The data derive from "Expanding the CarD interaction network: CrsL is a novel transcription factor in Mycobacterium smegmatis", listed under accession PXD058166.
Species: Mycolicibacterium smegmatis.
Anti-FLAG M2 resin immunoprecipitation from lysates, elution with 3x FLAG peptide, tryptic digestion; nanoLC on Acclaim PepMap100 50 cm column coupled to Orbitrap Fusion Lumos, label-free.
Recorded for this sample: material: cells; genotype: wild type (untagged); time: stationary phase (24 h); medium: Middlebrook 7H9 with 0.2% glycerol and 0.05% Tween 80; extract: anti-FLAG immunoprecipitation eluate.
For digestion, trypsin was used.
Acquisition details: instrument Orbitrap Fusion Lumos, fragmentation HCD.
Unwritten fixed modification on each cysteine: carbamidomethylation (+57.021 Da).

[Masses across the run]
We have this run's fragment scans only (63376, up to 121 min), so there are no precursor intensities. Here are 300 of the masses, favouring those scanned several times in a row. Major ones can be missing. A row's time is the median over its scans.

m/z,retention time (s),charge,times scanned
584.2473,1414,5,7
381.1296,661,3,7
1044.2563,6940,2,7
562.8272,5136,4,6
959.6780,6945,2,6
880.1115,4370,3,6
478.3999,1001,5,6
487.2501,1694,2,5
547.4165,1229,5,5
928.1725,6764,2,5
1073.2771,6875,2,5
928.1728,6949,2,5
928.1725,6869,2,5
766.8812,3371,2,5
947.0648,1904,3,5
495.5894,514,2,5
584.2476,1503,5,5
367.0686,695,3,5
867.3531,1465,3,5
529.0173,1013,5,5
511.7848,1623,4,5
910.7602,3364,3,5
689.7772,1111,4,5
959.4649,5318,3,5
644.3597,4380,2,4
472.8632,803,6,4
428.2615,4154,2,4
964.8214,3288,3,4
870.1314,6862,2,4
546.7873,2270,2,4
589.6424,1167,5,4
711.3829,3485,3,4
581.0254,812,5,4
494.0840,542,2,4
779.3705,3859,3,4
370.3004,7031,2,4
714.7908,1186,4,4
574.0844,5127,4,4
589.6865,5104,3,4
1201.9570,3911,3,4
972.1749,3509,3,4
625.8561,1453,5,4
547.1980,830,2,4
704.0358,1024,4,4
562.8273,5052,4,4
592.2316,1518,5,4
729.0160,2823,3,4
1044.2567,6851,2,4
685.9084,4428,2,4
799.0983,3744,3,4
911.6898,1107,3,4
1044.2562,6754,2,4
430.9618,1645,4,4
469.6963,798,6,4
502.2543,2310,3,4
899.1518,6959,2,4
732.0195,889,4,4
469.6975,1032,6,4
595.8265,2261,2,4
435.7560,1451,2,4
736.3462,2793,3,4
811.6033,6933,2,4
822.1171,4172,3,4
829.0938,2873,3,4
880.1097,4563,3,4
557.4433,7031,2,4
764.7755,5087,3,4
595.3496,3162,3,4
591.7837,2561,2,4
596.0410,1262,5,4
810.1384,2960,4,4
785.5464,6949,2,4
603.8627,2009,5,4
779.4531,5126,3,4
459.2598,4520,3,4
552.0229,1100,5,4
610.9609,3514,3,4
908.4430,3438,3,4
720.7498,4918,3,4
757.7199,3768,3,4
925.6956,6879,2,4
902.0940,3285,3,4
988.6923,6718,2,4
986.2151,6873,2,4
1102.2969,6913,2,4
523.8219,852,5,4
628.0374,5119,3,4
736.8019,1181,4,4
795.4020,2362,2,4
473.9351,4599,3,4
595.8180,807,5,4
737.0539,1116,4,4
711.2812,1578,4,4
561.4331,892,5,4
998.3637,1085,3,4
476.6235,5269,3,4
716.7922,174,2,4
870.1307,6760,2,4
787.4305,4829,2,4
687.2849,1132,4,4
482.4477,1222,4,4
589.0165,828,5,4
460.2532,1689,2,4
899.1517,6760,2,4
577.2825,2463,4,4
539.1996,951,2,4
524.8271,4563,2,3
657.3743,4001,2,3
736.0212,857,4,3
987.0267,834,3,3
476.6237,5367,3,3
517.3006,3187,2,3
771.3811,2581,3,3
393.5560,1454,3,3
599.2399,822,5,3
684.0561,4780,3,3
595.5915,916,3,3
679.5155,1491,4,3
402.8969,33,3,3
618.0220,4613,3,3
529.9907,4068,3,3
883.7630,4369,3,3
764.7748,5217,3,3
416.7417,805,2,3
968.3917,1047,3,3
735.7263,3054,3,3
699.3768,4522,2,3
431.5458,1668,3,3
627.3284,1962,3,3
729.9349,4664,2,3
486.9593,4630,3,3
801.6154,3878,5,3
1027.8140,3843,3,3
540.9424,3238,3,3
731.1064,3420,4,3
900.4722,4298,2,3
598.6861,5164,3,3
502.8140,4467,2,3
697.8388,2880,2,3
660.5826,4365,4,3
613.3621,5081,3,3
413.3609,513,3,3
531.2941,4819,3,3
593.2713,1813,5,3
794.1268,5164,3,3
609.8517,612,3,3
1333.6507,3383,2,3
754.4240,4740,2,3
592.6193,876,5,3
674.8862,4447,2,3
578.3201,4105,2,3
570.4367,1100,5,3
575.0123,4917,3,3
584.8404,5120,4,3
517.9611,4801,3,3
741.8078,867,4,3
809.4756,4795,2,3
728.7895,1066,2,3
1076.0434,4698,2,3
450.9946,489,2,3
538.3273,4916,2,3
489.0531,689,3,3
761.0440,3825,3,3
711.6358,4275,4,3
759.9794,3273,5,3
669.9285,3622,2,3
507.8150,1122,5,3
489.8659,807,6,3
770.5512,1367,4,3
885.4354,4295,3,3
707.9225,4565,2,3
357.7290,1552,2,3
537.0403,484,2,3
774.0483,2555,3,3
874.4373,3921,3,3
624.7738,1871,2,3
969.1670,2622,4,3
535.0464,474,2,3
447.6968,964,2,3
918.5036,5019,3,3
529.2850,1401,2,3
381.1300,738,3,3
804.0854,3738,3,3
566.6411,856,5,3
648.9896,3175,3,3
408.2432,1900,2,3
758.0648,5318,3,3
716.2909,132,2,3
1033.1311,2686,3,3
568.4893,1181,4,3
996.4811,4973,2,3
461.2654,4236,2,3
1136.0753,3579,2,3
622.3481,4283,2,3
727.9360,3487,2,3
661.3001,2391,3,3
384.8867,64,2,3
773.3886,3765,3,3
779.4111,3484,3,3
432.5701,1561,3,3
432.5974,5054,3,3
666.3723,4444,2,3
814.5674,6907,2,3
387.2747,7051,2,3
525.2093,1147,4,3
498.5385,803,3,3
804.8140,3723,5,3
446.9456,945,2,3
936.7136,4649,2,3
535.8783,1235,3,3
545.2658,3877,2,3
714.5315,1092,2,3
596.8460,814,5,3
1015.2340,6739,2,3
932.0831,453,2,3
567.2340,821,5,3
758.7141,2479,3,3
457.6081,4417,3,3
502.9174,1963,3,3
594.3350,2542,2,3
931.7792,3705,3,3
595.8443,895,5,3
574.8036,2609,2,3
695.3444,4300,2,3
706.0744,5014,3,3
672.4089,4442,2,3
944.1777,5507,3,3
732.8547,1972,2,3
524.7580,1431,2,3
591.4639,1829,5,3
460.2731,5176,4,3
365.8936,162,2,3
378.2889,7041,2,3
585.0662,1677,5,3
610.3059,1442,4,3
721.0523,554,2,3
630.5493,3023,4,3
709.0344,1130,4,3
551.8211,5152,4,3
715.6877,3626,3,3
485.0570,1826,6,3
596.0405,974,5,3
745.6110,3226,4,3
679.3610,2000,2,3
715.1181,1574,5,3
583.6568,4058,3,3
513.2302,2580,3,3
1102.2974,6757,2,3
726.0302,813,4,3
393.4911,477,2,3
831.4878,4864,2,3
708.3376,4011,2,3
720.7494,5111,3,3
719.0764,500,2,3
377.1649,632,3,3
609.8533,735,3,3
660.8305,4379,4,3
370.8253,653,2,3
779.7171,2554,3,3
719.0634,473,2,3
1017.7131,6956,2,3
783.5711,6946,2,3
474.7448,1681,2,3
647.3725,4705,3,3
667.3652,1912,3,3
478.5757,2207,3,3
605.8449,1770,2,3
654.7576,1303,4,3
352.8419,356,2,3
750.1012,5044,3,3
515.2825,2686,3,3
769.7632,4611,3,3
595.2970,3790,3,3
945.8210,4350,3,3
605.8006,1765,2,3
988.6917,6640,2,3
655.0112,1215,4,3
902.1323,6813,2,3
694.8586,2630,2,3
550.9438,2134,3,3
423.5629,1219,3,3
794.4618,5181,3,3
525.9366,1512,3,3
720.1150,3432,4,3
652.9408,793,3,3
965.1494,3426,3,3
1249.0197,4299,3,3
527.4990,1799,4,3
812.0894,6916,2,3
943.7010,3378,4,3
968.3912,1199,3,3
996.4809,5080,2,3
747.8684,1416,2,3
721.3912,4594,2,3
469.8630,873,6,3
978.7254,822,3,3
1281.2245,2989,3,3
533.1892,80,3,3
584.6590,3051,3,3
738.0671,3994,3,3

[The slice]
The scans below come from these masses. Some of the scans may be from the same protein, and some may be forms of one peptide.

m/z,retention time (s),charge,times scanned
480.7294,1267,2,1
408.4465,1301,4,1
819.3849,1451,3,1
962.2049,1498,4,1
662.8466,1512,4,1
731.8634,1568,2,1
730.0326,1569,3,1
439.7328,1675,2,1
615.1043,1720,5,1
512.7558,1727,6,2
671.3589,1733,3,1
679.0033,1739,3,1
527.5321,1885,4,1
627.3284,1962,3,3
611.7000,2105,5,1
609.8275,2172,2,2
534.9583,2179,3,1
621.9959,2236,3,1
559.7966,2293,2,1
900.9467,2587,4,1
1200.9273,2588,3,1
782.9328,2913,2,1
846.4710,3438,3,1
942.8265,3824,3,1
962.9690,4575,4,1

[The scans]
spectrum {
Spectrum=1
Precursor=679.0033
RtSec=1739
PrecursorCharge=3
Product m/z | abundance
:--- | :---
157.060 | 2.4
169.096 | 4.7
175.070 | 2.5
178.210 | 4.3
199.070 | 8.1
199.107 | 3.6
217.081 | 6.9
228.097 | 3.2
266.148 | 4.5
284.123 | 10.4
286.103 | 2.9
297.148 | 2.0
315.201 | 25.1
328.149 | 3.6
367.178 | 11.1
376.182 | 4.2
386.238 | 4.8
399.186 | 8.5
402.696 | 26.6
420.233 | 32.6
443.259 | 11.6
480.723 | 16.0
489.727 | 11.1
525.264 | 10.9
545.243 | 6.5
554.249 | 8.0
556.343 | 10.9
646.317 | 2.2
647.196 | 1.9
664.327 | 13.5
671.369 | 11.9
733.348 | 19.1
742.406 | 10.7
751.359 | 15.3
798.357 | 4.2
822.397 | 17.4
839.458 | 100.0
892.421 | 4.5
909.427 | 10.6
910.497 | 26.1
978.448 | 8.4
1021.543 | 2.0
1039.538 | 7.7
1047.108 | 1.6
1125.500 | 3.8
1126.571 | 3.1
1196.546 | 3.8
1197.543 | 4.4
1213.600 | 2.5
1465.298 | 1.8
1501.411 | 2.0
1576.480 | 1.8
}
Fragment assignments: int. SS-18 (157.060); int. AP (169.096); int. SS (175.070); int. SE-18 (199.070); b2 (199.107); int. SE (217.081); int. APP (266.148); int. PAD (284.123); y3 (315.201); b3 (328.149); y4 (386.238); b4 (399.186); y9^2 (420.233); y5 (443.259); int. PADLGA (525.264); y6 (556.343); b7-18 (646.317); b7 (664.327); y7 (671.369); b8-18 (733.348); y8 (742.406); b8 (751.359); b9 (822.397); y9 (839.458); b10 (909.427); y10 (910.497); b11-18 (978.448); y11 (1039.538); b12 (1125.500); y12 (1126.571); b13 (1196.546); b13+i (1197.543); y13 (1213.600)
ID: TPEAPPASASSEAPADLGAPAK
Estimated probability: 95%

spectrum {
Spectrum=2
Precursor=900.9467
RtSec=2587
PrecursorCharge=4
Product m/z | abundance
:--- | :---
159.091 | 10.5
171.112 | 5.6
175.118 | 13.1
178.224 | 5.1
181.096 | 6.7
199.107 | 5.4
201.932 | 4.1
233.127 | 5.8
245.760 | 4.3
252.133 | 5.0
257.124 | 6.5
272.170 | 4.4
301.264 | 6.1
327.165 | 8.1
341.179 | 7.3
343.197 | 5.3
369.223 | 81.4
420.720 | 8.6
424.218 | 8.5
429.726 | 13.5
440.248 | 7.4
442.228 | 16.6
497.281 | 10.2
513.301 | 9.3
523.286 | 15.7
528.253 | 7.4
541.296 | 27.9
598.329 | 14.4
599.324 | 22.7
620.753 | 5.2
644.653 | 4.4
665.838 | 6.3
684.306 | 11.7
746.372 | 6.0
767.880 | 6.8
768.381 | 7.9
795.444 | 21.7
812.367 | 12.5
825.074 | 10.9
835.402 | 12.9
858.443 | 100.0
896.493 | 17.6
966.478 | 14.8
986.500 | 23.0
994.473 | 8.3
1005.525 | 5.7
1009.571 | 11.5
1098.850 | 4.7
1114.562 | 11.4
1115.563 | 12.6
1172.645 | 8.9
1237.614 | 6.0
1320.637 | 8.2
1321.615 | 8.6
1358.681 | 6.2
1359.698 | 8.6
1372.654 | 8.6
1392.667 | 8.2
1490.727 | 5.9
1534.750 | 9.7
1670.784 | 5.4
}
Fragment assignments: immonium W (159.091); a2 (171.112); y1 (175.118); b2-18 (181.096); b2 (199.107); int. QQ (257.124); y2 (272.170); int. PTQ (327.165); int. PTAA (341.179); int. TAAV (343.197); y3 (369.223); y7-18^2 (420.720); b5-18 (424.218); y7^2 (429.726); int. PTAAV (440.248); b5 (442.228); y4 (497.281); a6 (513.301); b6-18 (523.286); b6 (541.296); y5 (598.329); b15-18^2 (665.838); b16^2 (767.880); b16^2+i (768.381); y15^2 (835.402); y7 (858.443); b20^2 (966.478); y8 (986.500); y9 (1114.562); y9+i (1115.563); b16 (1534.750)
ID: TPTAAVPVAGHTGTSWPTQAPTGGGWQQPYTQPPR
Estimated probability: 90%

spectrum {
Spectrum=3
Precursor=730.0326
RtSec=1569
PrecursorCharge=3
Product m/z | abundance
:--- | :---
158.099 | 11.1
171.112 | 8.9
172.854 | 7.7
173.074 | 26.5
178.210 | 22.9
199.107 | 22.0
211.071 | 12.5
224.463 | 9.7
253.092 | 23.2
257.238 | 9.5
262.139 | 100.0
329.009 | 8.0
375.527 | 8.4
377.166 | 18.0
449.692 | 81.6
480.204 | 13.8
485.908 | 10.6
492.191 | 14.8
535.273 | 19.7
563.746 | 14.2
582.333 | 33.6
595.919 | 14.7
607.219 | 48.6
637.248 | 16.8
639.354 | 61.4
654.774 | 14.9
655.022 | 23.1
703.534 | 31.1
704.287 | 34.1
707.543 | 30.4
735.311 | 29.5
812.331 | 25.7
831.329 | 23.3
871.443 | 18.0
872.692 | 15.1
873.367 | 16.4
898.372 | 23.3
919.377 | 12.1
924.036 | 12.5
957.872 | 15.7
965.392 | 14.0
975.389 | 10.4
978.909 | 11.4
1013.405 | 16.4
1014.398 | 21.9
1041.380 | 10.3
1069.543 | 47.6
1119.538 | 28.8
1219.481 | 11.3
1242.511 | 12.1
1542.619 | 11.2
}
Fragment assignments: a2 (171.112); b2 (199.107); y11^2 (535.273); y6 (582.333); y7 (639.354); y9 (871.443); y11 (1069.543); b12 (1119.538)
ID: TPPPAPANSSQAPTTMGPAAAPR
Estimated probability: 60%

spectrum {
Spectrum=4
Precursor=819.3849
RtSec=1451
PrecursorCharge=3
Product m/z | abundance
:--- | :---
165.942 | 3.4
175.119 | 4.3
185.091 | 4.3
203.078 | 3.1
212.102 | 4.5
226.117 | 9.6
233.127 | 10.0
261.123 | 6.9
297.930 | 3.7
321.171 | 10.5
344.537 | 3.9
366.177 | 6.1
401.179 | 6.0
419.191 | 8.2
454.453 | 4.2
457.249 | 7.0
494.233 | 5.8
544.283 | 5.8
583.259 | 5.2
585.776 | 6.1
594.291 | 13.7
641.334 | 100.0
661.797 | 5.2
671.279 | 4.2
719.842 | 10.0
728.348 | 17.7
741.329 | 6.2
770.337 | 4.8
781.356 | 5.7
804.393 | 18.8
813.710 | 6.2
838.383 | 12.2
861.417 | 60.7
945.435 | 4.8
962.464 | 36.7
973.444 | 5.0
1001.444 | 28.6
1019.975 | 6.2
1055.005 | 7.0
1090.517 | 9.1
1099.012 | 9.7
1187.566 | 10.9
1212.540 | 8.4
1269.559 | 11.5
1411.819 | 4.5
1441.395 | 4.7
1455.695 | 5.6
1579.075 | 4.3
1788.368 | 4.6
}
Fragment assignments: y1 (175.119); int. PS (185.091); int. PN (212.102); int. PQ (226.117); a2 (233.127); b2 (261.123); y6^2 (321.171); int. PNGP (366.177); b4-18 (401.179); b4 (419.191); y4 (457.249); int. PNGPQ (494.233); y5 (544.283); int. PQHGY (583.259); y11-17^2 (585.776); y11^2 (594.291); y6 (641.334); y14-17^2 (719.842); y14^2 (728.348); b7 (781.356); y7 (804.393); precursor-17^3 (813.710); b8 (838.383); y8 (861.417); y9-17 (945.435); y9 (962.464); a9 (973.444); b9 (1001.444); y20^2 (1055.005); y10 (1090.517); y11 (1187.566); b11 (1212.540); b12 (1269.559); y14 (1455.695)
ID: YPSAPQHGYPNGPQTGYPSGPQR
Estimated probability: 99%

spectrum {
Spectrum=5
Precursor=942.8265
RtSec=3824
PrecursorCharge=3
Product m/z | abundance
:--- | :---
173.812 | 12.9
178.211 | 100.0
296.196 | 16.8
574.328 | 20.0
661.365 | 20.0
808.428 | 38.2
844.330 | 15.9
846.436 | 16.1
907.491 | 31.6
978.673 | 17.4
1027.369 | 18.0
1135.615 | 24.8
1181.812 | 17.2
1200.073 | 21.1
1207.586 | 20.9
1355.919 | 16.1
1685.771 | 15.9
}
Fragment assignments: y6 (574.328); y7 (661.365); y8 (808.428); b17^2 (846.436); y9 (907.491); y11 (1135.615); b12 (1207.586)
ID: VDSAVLHDGDVVTIGNVDLVFSGGTLAR
Estimated probability: 60%

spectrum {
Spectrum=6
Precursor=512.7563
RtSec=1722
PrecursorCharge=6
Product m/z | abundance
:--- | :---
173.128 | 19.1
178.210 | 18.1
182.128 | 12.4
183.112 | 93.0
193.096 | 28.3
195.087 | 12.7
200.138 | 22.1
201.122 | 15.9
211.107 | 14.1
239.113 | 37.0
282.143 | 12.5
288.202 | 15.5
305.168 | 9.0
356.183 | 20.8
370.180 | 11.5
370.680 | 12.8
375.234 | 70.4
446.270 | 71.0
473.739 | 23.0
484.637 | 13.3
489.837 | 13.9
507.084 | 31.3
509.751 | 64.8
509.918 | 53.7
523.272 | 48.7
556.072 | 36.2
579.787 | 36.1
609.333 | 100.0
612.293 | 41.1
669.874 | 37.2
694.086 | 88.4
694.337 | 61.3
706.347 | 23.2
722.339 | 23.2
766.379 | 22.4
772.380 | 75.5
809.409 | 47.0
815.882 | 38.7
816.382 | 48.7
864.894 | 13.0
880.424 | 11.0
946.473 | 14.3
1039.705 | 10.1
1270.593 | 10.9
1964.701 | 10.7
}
Fragment assignments: int. SL-28 (173.128); int. SL-18 (183.112); int. GH (195.087); a2 (200.138); int. SL (201.122); b2-17 (211.107); int. TH (239.113); b3-17 (282.143); y2 (288.202); y5^2 (305.168); b7-18^2 (370.180); y3 (375.234); y4 (446.270); y8^2 (473.739); precursor-18^6 (509.751); precursor-17^6 (509.918); y9^2 (523.272); y5 (609.333); y19^3 (706.347); y21^3 (772.380); y7 (809.409); y14^2 (815.882); y14^2+i (816.382); y8 (946.473)
ID: QVAGYTHPTSGTIKFEGHDVHAEYASLR
Estimated probability: 90%

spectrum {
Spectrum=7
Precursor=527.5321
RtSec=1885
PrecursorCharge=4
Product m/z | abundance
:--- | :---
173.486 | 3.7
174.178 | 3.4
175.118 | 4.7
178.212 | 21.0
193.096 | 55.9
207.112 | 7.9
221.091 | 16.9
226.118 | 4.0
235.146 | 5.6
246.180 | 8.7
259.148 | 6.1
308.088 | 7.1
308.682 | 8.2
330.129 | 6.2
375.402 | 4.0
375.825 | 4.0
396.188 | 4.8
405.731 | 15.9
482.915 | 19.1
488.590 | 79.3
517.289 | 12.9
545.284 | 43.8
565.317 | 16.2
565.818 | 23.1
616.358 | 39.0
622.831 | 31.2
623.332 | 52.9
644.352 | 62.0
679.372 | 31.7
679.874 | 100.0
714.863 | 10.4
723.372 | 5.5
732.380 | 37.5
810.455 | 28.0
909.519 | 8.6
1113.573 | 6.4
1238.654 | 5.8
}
Fragment assignments: y1 (175.118); int. DDV (330.129); y7^2 (405.731); y13^3 (488.590); a5 (517.289); b5 (545.284); a6 (616.358); b6 (644.352); y13-18^2 (723.372); y13^2 (732.380); y7 (810.455); y8 (909.519); y11 (1238.654)
ID: SRIGMVPQDDVVHGQLTVR
Estimated probability: 90%

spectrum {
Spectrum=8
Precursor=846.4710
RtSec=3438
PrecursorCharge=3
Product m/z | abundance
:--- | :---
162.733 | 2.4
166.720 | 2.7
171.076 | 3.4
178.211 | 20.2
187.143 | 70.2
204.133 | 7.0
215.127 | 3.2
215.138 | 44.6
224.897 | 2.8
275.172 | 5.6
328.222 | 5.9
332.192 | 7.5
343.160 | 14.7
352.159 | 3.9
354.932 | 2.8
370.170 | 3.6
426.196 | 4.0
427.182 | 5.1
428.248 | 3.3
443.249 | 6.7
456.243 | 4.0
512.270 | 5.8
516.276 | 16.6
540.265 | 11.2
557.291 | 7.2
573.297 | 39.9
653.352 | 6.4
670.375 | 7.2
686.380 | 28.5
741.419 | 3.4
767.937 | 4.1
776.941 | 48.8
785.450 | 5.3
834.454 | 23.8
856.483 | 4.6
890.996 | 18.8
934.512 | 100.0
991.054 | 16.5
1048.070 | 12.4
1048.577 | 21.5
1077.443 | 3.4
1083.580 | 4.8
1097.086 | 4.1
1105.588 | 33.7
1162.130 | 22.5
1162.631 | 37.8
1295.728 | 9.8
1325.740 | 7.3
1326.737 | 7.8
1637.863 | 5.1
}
Fragment assignments: a2 (187.143); y2 (204.133); b2 (215.138); y3 (275.172); b3 (328.222); y4 (332.192); int. LDN (343.160); int. PSGAG (370.170); int. NISI (428.248); b4 (443.249); int. LLDN (456.243); y6 (516.276); b5-17 (540.265); b5 (557.291); y7 (573.297); b6-17 (653.352); b6 (670.375); y8 (686.380); y16^2 (741.419); y17-18^2 (767.937); y17^2 (776.941); y9 (785.450); y18^2 (834.454); y10 (856.483); y19^2 (890.996); y20^2 (934.512); y21^2 (991.054); y22^2 (1048.070); y22^2+i (1048.577); y23^2 (1105.588); y24^2 (1162.130); y24^2+i (1162.631); y15 (1325.740); y15+i (1326.737)
ID: TLLDNISIDARPGTLTAVIGPSGAGK
Estimated probability: 99%

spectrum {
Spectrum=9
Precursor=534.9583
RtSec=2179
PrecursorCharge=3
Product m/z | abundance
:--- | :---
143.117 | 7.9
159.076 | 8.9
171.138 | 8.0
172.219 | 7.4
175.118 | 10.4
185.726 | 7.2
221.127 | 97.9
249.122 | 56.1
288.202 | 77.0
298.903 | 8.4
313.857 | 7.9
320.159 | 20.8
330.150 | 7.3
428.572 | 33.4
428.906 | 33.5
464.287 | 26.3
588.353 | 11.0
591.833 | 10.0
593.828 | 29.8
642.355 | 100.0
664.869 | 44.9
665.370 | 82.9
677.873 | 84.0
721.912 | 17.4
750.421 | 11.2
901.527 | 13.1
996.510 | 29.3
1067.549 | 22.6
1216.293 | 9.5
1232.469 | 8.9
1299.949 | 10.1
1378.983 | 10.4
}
Fragment assignments: y1 (175.118); a2 (221.127); b2 (249.122); y2 (288.202); b3 (320.159); y12^3 (428.572); y12^3+i (428.906); y8^2 (464.287); y11^2 (593.828); y12^2 (642.355); y13^2 (677.873)
ID: TFAPGSDVVIGRDLR
Estimated probability: 90%

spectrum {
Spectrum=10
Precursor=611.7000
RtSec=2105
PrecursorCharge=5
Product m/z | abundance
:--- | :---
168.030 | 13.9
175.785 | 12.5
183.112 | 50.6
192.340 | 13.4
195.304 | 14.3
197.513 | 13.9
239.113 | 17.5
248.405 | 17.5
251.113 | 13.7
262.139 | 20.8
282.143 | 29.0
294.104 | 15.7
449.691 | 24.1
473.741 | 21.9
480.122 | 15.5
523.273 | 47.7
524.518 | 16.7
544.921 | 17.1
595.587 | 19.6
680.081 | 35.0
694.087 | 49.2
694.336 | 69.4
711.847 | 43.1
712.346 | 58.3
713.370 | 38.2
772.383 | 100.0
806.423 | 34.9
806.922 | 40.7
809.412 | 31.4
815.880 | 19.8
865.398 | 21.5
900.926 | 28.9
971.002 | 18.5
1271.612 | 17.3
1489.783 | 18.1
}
Against scan 6, the neutral mass is about 17.03 Da lighter. The peaks in common include scan 6's y7, y8^2, y9^2, y14^2 and y21^3.
Fragment assignments: a2 (183.112); b3 (282.143); y8^2 (473.741); y9^2 (523.273); y21^3 (772.383); y7 (809.412); y14^2 (815.880)
ID: [-17.0265]-QVAGYTHPTSGTIKFEGHDVHAEYASLR
Estimated probability: 60%

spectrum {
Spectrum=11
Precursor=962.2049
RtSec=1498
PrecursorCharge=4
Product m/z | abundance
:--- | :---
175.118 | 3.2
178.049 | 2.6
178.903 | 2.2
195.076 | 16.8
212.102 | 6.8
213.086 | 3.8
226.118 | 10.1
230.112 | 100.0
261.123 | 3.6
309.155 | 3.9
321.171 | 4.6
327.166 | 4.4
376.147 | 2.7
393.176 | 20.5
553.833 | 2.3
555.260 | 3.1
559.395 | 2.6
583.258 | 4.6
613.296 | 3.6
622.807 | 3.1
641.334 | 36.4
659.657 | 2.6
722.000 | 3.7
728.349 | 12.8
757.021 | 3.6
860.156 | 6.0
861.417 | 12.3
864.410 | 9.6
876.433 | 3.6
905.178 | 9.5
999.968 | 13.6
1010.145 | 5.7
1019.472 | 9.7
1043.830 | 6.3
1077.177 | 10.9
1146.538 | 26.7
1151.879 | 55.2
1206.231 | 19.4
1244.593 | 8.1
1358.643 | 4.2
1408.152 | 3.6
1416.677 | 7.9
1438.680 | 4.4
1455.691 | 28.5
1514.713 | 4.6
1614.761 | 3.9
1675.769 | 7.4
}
Compared with scan 4, the neutral mass is about 1389.66 Da heavier. Shared peaks include that scan's y1, y6, y6^2, y8, y14 and y14^2.
Fragment assignments: y1 (175.118); b2-18 (212.102); b2-17 (213.086); int. PQ (226.118); b2 (230.112); int. YP (261.123); int. PQT-18 (309.155); y6^2 (321.171); int. PQT (327.166); b3-17 (376.147); b3 (393.176); int. PQHGY (583.258); y12^2 (622.807); y6 (641.334); y14^2 (728.349); y8 (861.417); y19^2 (1019.472); y32^3 (1151.879); y33^3 (1206.231); y12 (1244.593); y13 (1358.643); y14 (1455.691); y30^2 (1614.761); y16 (1675.769)
ID: TQYPQTTGTQQRYPSAPQHGYPNGPQTGYPSGPQR
Estimated probability: 90%

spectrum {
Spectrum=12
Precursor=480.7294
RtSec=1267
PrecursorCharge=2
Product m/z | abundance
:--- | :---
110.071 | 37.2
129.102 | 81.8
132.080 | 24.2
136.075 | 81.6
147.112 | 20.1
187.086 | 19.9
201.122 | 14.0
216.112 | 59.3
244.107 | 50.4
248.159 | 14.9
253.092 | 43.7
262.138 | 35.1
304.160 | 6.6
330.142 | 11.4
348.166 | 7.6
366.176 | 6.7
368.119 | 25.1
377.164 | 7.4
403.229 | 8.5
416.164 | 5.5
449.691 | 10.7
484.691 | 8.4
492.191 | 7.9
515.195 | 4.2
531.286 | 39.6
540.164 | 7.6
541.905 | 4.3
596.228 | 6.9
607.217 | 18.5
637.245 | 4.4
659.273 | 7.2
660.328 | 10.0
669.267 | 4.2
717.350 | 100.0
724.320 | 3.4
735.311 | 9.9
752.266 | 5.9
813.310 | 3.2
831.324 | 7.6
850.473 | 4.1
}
Fragment assignments: a2 (216.112); b2 (244.107); y2 (304.160); y3 (403.229); y5 (531.286); y6 (660.328); y7 (717.350)
ID: GWGEGAVER
Estimated probability: 99%

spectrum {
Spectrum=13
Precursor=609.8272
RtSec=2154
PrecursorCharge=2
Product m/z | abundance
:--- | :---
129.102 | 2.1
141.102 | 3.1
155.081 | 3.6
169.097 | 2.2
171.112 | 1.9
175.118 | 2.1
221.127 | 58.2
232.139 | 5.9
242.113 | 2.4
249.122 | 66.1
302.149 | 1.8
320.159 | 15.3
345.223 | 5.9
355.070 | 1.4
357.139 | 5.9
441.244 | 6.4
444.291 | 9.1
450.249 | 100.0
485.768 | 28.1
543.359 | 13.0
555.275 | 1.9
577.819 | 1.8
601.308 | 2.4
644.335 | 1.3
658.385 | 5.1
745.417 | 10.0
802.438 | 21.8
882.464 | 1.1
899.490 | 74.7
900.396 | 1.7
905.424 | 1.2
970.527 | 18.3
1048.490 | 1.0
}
Against scan 9, this peptide measures about 384.21 Da lighter. The peaks in common include scan 9's b2, b3 and y1. Moved by the same mass, divided by the ion's charge: that scan's y12^2 to 450.249 (y9^2 here), y13^2 to 485.768 (y10^2 here).
Fragment assignments: int. AP-28 (141.102); int. PG (155.081); int. AP (169.097); int. IG (171.112); y1 (175.118); a2 (221.127); y2 (232.139); int. PGS (242.113); b2 (249.122); b3-18 (302.149); b3 (320.159); y3 (345.223); int. PGSD (357.139); y9-18^2 (441.244); y4 (444.291); y9^2 (450.249); y10^2 (485.768); y5 (543.359); int. PGSDVV (555.275); precursor-17^2 (601.308); y6 (658.385); y7 (745.417); y8 (802.438); y9-17 (882.464); y9 (899.490); y10 (970.527)
ID: TFAPGSDVVIGR
Estimated probability: 99%

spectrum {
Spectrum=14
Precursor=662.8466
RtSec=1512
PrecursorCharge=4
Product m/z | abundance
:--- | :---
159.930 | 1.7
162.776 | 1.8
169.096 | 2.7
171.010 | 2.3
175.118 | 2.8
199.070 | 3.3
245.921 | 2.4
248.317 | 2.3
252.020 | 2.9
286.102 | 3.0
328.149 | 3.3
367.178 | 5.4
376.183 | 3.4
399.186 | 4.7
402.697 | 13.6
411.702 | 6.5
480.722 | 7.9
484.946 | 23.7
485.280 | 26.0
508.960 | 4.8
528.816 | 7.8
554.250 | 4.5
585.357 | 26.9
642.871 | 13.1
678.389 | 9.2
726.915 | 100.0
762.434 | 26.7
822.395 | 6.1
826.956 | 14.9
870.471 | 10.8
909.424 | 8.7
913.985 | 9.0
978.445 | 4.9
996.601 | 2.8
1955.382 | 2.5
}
Relative to scan 1, this peptide measures about 613.37 Da heavier. Recurring here: scan 1's b3, b4, b9 and b10. Shifted by that mass, divided by the ion's charge: scan 1's y9^2 to 726.915 (y14^2 here).
Fragment assignments: int. AP (169.096); y1 (175.118); b3 (328.149); b4 (399.186); y14^3 (484.946); y14^3+i (485.280); y10^2 (528.816); y11^2 (585.357); y12^2 (642.871); y13^2 (678.389); y14^2 (726.915); y15^2 (762.434); b9 (822.395); y16^2 (826.956); y17^2 (870.471); b10 (909.424); y18^2 (913.985); b11-18 (978.445)
ID: TPEAPPASASSEAPADLGAPAKTSLRR
Estimated probability: 90%

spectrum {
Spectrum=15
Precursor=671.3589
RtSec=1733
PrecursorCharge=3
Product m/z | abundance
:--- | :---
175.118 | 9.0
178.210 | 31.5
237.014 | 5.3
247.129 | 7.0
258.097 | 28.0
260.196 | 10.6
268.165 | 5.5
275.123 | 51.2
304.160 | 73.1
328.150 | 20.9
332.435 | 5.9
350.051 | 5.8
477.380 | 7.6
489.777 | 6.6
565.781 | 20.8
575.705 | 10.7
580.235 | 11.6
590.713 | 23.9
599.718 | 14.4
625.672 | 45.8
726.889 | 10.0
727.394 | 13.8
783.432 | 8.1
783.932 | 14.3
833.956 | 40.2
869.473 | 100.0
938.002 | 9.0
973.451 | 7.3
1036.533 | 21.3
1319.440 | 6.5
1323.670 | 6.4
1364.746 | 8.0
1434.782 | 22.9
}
Fragment assignments: y1 (175.118); a2 (247.129); int. LPG (268.165); b2 (275.123); y2 (304.160); b3-18 (328.150); y17^3 (625.672); y13^2 (726.889); y13^2+i (727.394); y14^2 (783.432); y14^2+i (783.932); y15^2 (833.956); y16^2 (869.473); y17^2 (938.002)
ID: HHATLIPLPGGTEIRDER
Estimated probability: 90%

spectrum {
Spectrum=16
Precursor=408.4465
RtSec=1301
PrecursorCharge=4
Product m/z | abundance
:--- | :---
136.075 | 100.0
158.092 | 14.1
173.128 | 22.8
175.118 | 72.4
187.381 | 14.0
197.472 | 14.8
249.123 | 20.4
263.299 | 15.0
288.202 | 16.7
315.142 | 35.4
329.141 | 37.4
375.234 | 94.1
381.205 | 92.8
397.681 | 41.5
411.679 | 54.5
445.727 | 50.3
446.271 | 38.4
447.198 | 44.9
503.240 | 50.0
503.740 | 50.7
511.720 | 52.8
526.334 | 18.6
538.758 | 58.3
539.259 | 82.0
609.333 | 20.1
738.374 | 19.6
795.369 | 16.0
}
Compared with scan 6, this peptide measures about 1440.74 Da lighter. Shared peaks include scan 6's y2, y3, y4 and y5.
Fragment assignments: immonium Y (136.075); y1-17 (158.092); y1 (175.118); a2 (249.123); y2 (288.202); y3 (375.234); b7^2 (411.679); y4 (446.271); b8^2 (447.198); b9^2 (511.720); y5 (609.333); y6 (738.374)
ID: FEGHDVHAEYASLR
Estimated probability: 99%

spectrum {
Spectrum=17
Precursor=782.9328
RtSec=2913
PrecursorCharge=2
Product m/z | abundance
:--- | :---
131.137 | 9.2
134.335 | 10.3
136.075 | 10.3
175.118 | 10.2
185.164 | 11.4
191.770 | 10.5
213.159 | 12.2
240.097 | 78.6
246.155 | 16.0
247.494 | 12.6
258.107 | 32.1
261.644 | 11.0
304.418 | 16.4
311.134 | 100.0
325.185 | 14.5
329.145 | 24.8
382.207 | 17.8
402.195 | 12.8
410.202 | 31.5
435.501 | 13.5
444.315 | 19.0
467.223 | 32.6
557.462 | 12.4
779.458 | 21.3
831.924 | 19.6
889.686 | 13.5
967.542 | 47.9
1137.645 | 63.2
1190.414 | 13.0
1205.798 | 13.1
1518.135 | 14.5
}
Fragment assignments: immonium Y (136.075); b2-18 (240.097); b2 (258.107); b3-18 (311.134); b3 (329.145); b4-18 (410.202); y4 (444.315); b5-18 (467.223); y7 (779.458); y9 (967.542); y11 (1137.645)
ID: EQAVGLSTTAYLLAK
Estimated probability: 90%

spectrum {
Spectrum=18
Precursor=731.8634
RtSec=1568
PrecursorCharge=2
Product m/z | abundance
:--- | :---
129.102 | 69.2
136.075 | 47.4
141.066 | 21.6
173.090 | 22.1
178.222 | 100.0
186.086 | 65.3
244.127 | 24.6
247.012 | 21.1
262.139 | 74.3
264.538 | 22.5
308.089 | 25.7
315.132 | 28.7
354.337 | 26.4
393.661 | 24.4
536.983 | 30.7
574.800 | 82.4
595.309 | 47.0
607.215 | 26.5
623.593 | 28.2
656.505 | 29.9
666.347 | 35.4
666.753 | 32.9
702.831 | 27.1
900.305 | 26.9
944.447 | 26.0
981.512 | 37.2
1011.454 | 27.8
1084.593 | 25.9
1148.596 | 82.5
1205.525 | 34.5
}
Fragment assignments: y1-18 (129.102); b3 (186.086); b4 (315.132); y11^2 (574.800); y5 (595.309); y6 (666.347); y11-64 (1084.593); y11 (1148.596)
ID: GGAEPASNLATSM[+15.9949]LK
Estimated probability: 90%

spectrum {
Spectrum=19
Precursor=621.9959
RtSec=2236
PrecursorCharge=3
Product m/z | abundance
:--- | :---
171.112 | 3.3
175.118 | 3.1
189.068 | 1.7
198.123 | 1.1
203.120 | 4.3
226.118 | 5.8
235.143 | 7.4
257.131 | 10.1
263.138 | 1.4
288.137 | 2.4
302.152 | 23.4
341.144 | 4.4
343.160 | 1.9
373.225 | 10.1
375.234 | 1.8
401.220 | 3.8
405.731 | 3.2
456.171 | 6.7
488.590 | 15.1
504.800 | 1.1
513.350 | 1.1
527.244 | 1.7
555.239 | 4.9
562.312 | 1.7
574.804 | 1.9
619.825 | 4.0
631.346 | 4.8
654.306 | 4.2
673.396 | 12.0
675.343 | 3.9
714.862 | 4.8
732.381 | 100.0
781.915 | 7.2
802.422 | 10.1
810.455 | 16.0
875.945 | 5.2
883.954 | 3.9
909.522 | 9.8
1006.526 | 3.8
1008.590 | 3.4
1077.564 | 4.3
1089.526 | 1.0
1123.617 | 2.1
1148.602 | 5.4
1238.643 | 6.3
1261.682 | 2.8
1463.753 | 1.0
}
Against scan 7, the neutral mass is about 243.13 Da lighter. Recurring here: scan 7's y1, y7, y7^2, y8, y11 and y13^2. Moved by the same mass: that scan's b5 to 302.152 (b3 here), b6 to 401.220 (b4 here).
Fragment assignments: b2 (171.112); y1 (175.118); int. GM (189.068); int. PQ-28 (198.123); int. PQ (226.118); int. GMV (288.137); b3 (302.152); int. PQD (341.144); a4 (373.225); y3 (375.234); b4 (401.220); y7^2 (405.731); int. PQDD (456.171); y9^2 (504.800); int. PQDDV (555.239); y10^2 (562.312); y11^2 (619.825); int. PQDDVV (654.306); y6 (673.396); y12-17^2 (675.343); y13^2 (732.381); y14^2 (781.915); y7 (810.455); y16^2 (875.945); y8 (909.522); y9 (1008.590); y10 (1123.617); y11 (1238.643); y13 (1463.753)
ID: IGMVPQDDVVHGQLTVR
Estimated probability: 99%
Another precursor seems to contribute: VYGDAVIAADGAYSPIKR (3+), giving b2 (263.138); y4 (513.350); y9 (1006.526); y10 (1077.564); y11 (1148.602); y12 (1261.682)

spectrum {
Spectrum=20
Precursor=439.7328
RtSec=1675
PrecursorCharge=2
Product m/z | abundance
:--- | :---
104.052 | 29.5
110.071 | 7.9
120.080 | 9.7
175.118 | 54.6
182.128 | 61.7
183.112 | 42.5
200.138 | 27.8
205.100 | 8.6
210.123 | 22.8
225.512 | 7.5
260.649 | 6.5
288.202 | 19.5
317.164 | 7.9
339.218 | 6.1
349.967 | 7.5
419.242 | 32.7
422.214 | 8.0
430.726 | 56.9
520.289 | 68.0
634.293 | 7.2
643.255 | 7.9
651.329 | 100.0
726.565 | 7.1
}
Fragment assignments: immonium M (104.052); y1 (175.118); a2 (200.138); b2-18 (210.123); y4^2 (260.649); y2 (288.202); y5-18^2 (317.164); y3 (419.242); precursor-18^2 (430.726); y4 (520.289); y5 (651.329)
ID: QVMTMLR
Estimated probability: 98%

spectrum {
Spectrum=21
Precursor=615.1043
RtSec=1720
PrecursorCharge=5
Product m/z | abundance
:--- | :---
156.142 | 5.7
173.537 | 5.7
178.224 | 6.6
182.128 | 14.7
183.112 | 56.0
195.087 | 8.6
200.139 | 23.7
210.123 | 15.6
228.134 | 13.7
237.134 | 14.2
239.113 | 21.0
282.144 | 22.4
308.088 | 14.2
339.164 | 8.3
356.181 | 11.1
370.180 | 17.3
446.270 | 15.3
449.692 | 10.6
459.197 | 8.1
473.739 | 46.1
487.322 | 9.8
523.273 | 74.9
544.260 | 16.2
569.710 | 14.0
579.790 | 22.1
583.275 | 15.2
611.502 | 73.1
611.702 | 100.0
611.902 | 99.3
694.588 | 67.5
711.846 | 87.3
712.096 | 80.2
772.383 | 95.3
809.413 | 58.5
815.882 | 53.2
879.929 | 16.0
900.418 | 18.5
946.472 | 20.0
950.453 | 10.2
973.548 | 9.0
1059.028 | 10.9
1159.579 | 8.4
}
Same neutral mass as scan 6, at another charge and at about the same time. The peaks in common include that scan's y4, y7, y8, y8^2, y9^2, y14^2 and y21^3.
Fragment assignments: int. GH (195.087); a2 (200.139); b2-18 (210.123); b2 (228.134); int. VH (237.134); int. TH (239.113); b3-17 (282.144); b4-17 (339.164); b7-18^2 (370.180); y4 (446.270); int. GYTH (459.197); y8^2 (473.739); y9^2 (523.273); y14^3 (544.260); precursor-18^5 (611.502); precursor-17^5 (611.702); precursor-17^5+i (611.902); y21^3 (772.383); y7 (809.413); y14^2 (815.882); y15^2 (879.929); y8 (946.472); y19^2 (1059.028)
ID: QVAGYTHPTSGTIKFEGHDVHAEYASLR
Estimated probability: 90%

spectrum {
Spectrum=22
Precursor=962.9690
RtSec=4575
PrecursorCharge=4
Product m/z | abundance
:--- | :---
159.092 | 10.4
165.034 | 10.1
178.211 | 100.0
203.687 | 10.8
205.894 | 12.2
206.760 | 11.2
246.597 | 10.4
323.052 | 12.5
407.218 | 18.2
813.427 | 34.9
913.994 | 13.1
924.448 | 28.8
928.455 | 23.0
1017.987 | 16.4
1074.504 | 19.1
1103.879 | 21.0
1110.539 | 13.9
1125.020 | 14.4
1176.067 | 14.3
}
Fragment assignments: immonium W (159.092); y7^2 (407.218); y7 (813.427); y17^2 (924.448); y8 (928.455); y19^2 (1074.504); y20^2 (1125.020)
ID: TAFFGPPSQIGPELGTTNWADIFSTVADDPAEANRR
Estimated probability: 60%

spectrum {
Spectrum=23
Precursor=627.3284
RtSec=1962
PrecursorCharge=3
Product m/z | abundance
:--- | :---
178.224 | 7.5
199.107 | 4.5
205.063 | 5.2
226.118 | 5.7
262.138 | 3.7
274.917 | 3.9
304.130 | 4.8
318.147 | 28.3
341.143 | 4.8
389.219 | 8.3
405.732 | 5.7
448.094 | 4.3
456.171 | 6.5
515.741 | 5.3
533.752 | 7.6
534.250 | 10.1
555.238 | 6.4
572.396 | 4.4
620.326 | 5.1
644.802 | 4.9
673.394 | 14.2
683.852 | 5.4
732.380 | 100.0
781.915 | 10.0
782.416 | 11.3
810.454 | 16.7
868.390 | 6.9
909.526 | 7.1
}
Against scan 19, the neutral mass is about 16.00 Da heavier. The peaks in common include that scan's y6, y7, y7^2, y8, y13^2 and y14^2. Shifted by that mass: scan 19's b3 to 318.147.
Fragment assignments: int. GM[+15.9949] (205.063); int. PQ (226.118); int. GM[+15.9949]V (304.130); b3 (318.147); int. PQD (341.143); y7^2 (405.732); int. PQDD (456.171); int. PQDDV (555.238); y6 (673.394); y12^2 (683.852); y13^2 (732.380); y14^2 (781.915); y14^2+i (782.416); y7 (810.454); y8 (909.526)
ID: IGM[+15.9949]VPQDDVVHGQLTVR
Estimated probability: 90%

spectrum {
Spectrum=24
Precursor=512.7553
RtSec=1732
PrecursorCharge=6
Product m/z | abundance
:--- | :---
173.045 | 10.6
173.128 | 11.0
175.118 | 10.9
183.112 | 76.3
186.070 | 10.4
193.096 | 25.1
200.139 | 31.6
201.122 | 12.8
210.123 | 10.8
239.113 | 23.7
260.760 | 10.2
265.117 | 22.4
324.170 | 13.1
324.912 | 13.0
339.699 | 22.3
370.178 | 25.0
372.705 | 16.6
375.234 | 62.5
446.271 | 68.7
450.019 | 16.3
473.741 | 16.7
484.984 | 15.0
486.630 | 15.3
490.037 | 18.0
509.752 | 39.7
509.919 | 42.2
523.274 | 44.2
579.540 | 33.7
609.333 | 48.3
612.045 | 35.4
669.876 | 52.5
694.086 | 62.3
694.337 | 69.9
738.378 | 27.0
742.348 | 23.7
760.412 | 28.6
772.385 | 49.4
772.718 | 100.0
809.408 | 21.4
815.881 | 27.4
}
Same neutral mass as scan 21, in a different charge state and at about the same time. The peaks in common include that scan's y4, y7, y8^2, y9^2, y14^2 and y21^3.
Fragment assignments: int. SL-28 (173.128); y1 (175.118); int. SL-18 (183.112); a2 (200.139); int. SL (201.122); b2-18 (210.123); int. TH (239.113); int. YT (265.117); b7-18^2 (370.178); y3 (375.234); y4 (446.271); y8^2 (473.741); precursor-18^6 (509.752); precursor-17^6 (509.919); y9^2 (523.274); y5 (609.333); y6 (738.378); y13^2 (742.348); y21^3 (772.385); y21^3+i (772.718); y7 (809.408); y14^2 (815.881)
ID: QVAGYTHPTSGTIKFEGHDVHAEYASLR
Estimated probability: 90%

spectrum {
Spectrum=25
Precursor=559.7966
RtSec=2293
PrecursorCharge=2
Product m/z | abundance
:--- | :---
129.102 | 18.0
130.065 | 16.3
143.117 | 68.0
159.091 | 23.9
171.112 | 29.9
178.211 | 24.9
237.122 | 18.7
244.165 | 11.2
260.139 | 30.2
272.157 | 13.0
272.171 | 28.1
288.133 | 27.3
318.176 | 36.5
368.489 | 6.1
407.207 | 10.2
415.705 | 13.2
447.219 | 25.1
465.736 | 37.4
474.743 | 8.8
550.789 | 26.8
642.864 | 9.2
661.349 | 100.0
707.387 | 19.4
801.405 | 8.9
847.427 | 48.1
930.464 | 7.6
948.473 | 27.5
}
Fragment assignments: y1-18 (129.102); a2 (143.117); immonium W (159.091); b2 (171.112); a3 (244.165); int. TW-28 (260.139); b3 (272.157); int. TW (288.133); y3 (318.176); y7-17^2 (415.705); y4 (447.219); y8-18^2 (465.736); y8^2 (474.743); precursor-18^2 (550.789); y6 (661.349); b7 (801.405); y7 (847.427); y8-18 (930.464); y8 (948.473)
ID: GLTWTIEGNK
Estimated probability: 99%

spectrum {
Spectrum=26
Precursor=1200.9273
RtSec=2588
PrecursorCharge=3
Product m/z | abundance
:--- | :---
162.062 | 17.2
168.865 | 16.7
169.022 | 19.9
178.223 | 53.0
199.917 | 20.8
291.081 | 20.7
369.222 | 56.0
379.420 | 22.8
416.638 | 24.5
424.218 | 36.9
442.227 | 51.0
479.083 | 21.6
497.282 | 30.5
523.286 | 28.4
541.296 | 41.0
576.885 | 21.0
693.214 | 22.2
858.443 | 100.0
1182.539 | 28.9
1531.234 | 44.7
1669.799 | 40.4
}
Same neutral mass as scan 2, in a different charge state and at about the same time. The peaks in common include scan 2's b5, b6, y3, y4 and y7.
Fragment assignments: y3 (369.222); b5-18 (424.218); b5 (442.227); y4 (497.282); b6-18 (523.286); b6 (541.296); y7 (858.443); y15 (1669.799)
ID: TPTAAVPVAGHTGTSWPTQAPTGGGWQQPYTQPPR
Estimated probability: 60%

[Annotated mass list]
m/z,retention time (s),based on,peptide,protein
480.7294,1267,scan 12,GWGEGAVER,Conserved transmembrane ATP-binding protein ABC transporter (I7G4H0)
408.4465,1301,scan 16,FEGHDVHAEYASLR,Conserved transmembrane ATP-binding protein ABC transporter (I7G4H0)
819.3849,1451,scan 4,YPSAPQHGYPNGPQTGYPSGPQR,Conserved transmembrane ATP-binding protein ABC transporter (I7G4H0)
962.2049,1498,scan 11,TQYPQTTGTQQRYPSAPQHGYPNGPQTGYPSGPQR,Conserved transmembrane ATP-binding protein ABC transporter (I7G4H0)
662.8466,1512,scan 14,TPEAPPASASSEAPADLGAPAKTSLRR,Conserved transmembrane ATP-binding protein ABC transporter (I7G4H0)
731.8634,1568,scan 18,GGAEPASNLATSM[+15.9949]LK,Conserved transmembrane ATP-binding protein ABC transporter (I7G4H0)
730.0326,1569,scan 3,TPPPAPANSSQAPTTMGPAAAPR (uncertain),"Conserved transmembrane ATP-binding protein ABC transporter (I7G4H0), if the peptide is right"
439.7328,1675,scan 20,QVMTMLR,Conserved transmembrane ATP-binding protein ABC transporter (I7G4H0)
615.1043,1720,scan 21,QVAGYTHPTSGTIKFEGHDVHAEYASLR,Conserved transmembrane ATP-binding protein ABC transporter (I7G4H0)
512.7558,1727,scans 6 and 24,QVAGYTHPTSGTIKFEGHDVHAEYASLR,Conserved transmembrane ATP-binding protein ABC transporter (I7G4H0)
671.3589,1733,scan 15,HHATLIPLPGGTEIRDER,Conserved transmembrane ATP-binding protein ABC transporter (I7G4H0)
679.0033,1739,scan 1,TPEAPPASASSEAPADLGAPAK,Conserved transmembrane ATP-binding protein ABC transporter (I7G4H0)
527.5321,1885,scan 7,SRIGMVPQDDVVHGQLTVR,Conserved transmembrane ATP-binding protein ABC transporter (I7G4H0)
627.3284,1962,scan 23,IGM[+15.9949]VPQDDVVHGQLTVR,Conserved transmembrane ATP-binding protein ABC transporter (I7G4H0)
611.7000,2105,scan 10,[-17.0265]-QVAGYTHPTSGTIKFEGHDVHAEYASLR (uncertain),"Conserved transmembrane ATP-binding protein ABC transporter (I7G4H0), if the peptide is right"
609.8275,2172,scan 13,TFAPGSDVVIGR,Conserved transmembrane ATP-binding protein ABC transporter (I7G4H0)
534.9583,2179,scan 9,TFAPGSDVVIGRDLR,Conserved transmembrane ATP-binding protein ABC transporter (I7G4H0)
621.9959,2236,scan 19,IGMVPQDDVVHGQLTVR,Conserved transmembrane ATP-binding protein ABC transporter (I7G4H0)
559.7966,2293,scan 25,GLTWTIEGNK,Conserved transmembrane ATP-binding protein ABC transporter (I7G4H0)
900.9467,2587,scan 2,TPTAAVPVAGHTGTSWPTQAPTGGGWQQPYTQPPR,Conserved transmembrane ATP-binding protein ABC transporter (I7G4H0)
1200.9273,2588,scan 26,TPTAAVPVAGHTGTSWPTQAPTGGGWQQPYTQPPR (uncertain),"Conserved transmembrane ATP-binding protein ABC transporter (I7G4H0), if the peptide is right"
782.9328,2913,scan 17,EQAVGLSTTAYLLAK,Conserved transmembrane ATP-binding protein ABC transporter (I7G4H0)
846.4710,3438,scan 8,TLLDNISIDARPGTLTAVIGPSGAGK,Conserved transmembrane ATP-binding protein ABC transporter (I7G4H0)
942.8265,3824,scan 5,VDSAVLHDGDVVTIGNVDLVFSGGTLAR (uncertain),"Conserved transmembrane ATP-binding protein ABC transporter (I7G4H0), if the peptide is right"
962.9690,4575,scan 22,TAFFGPPSQIGPELGTTNWADIFSTVADDPAEANRR (uncertain),"Conserved transmembrane ATP-binding protein ABC transporter (I7G4H0), if the peptide is right"

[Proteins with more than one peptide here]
- Scans 1, 2, 4, 6, 7, 8, 9, 11, 12, 13, 14, 15, 16, 17, 18, 19, 20, 21, 23, 24 and 25: 18 peptides of Conserved transmembrane ATP-binding protein ABC transporter (MSMEI_1603, I7G4H0). These scans cover residues 22-36, 113-182, 234-248, 283-300, 356-391, 397-443, 524-530, 604-630, 719-733 and 757-765 of its 902 residues. Scans 3, 5, 10, 22 and 26 may belong here too.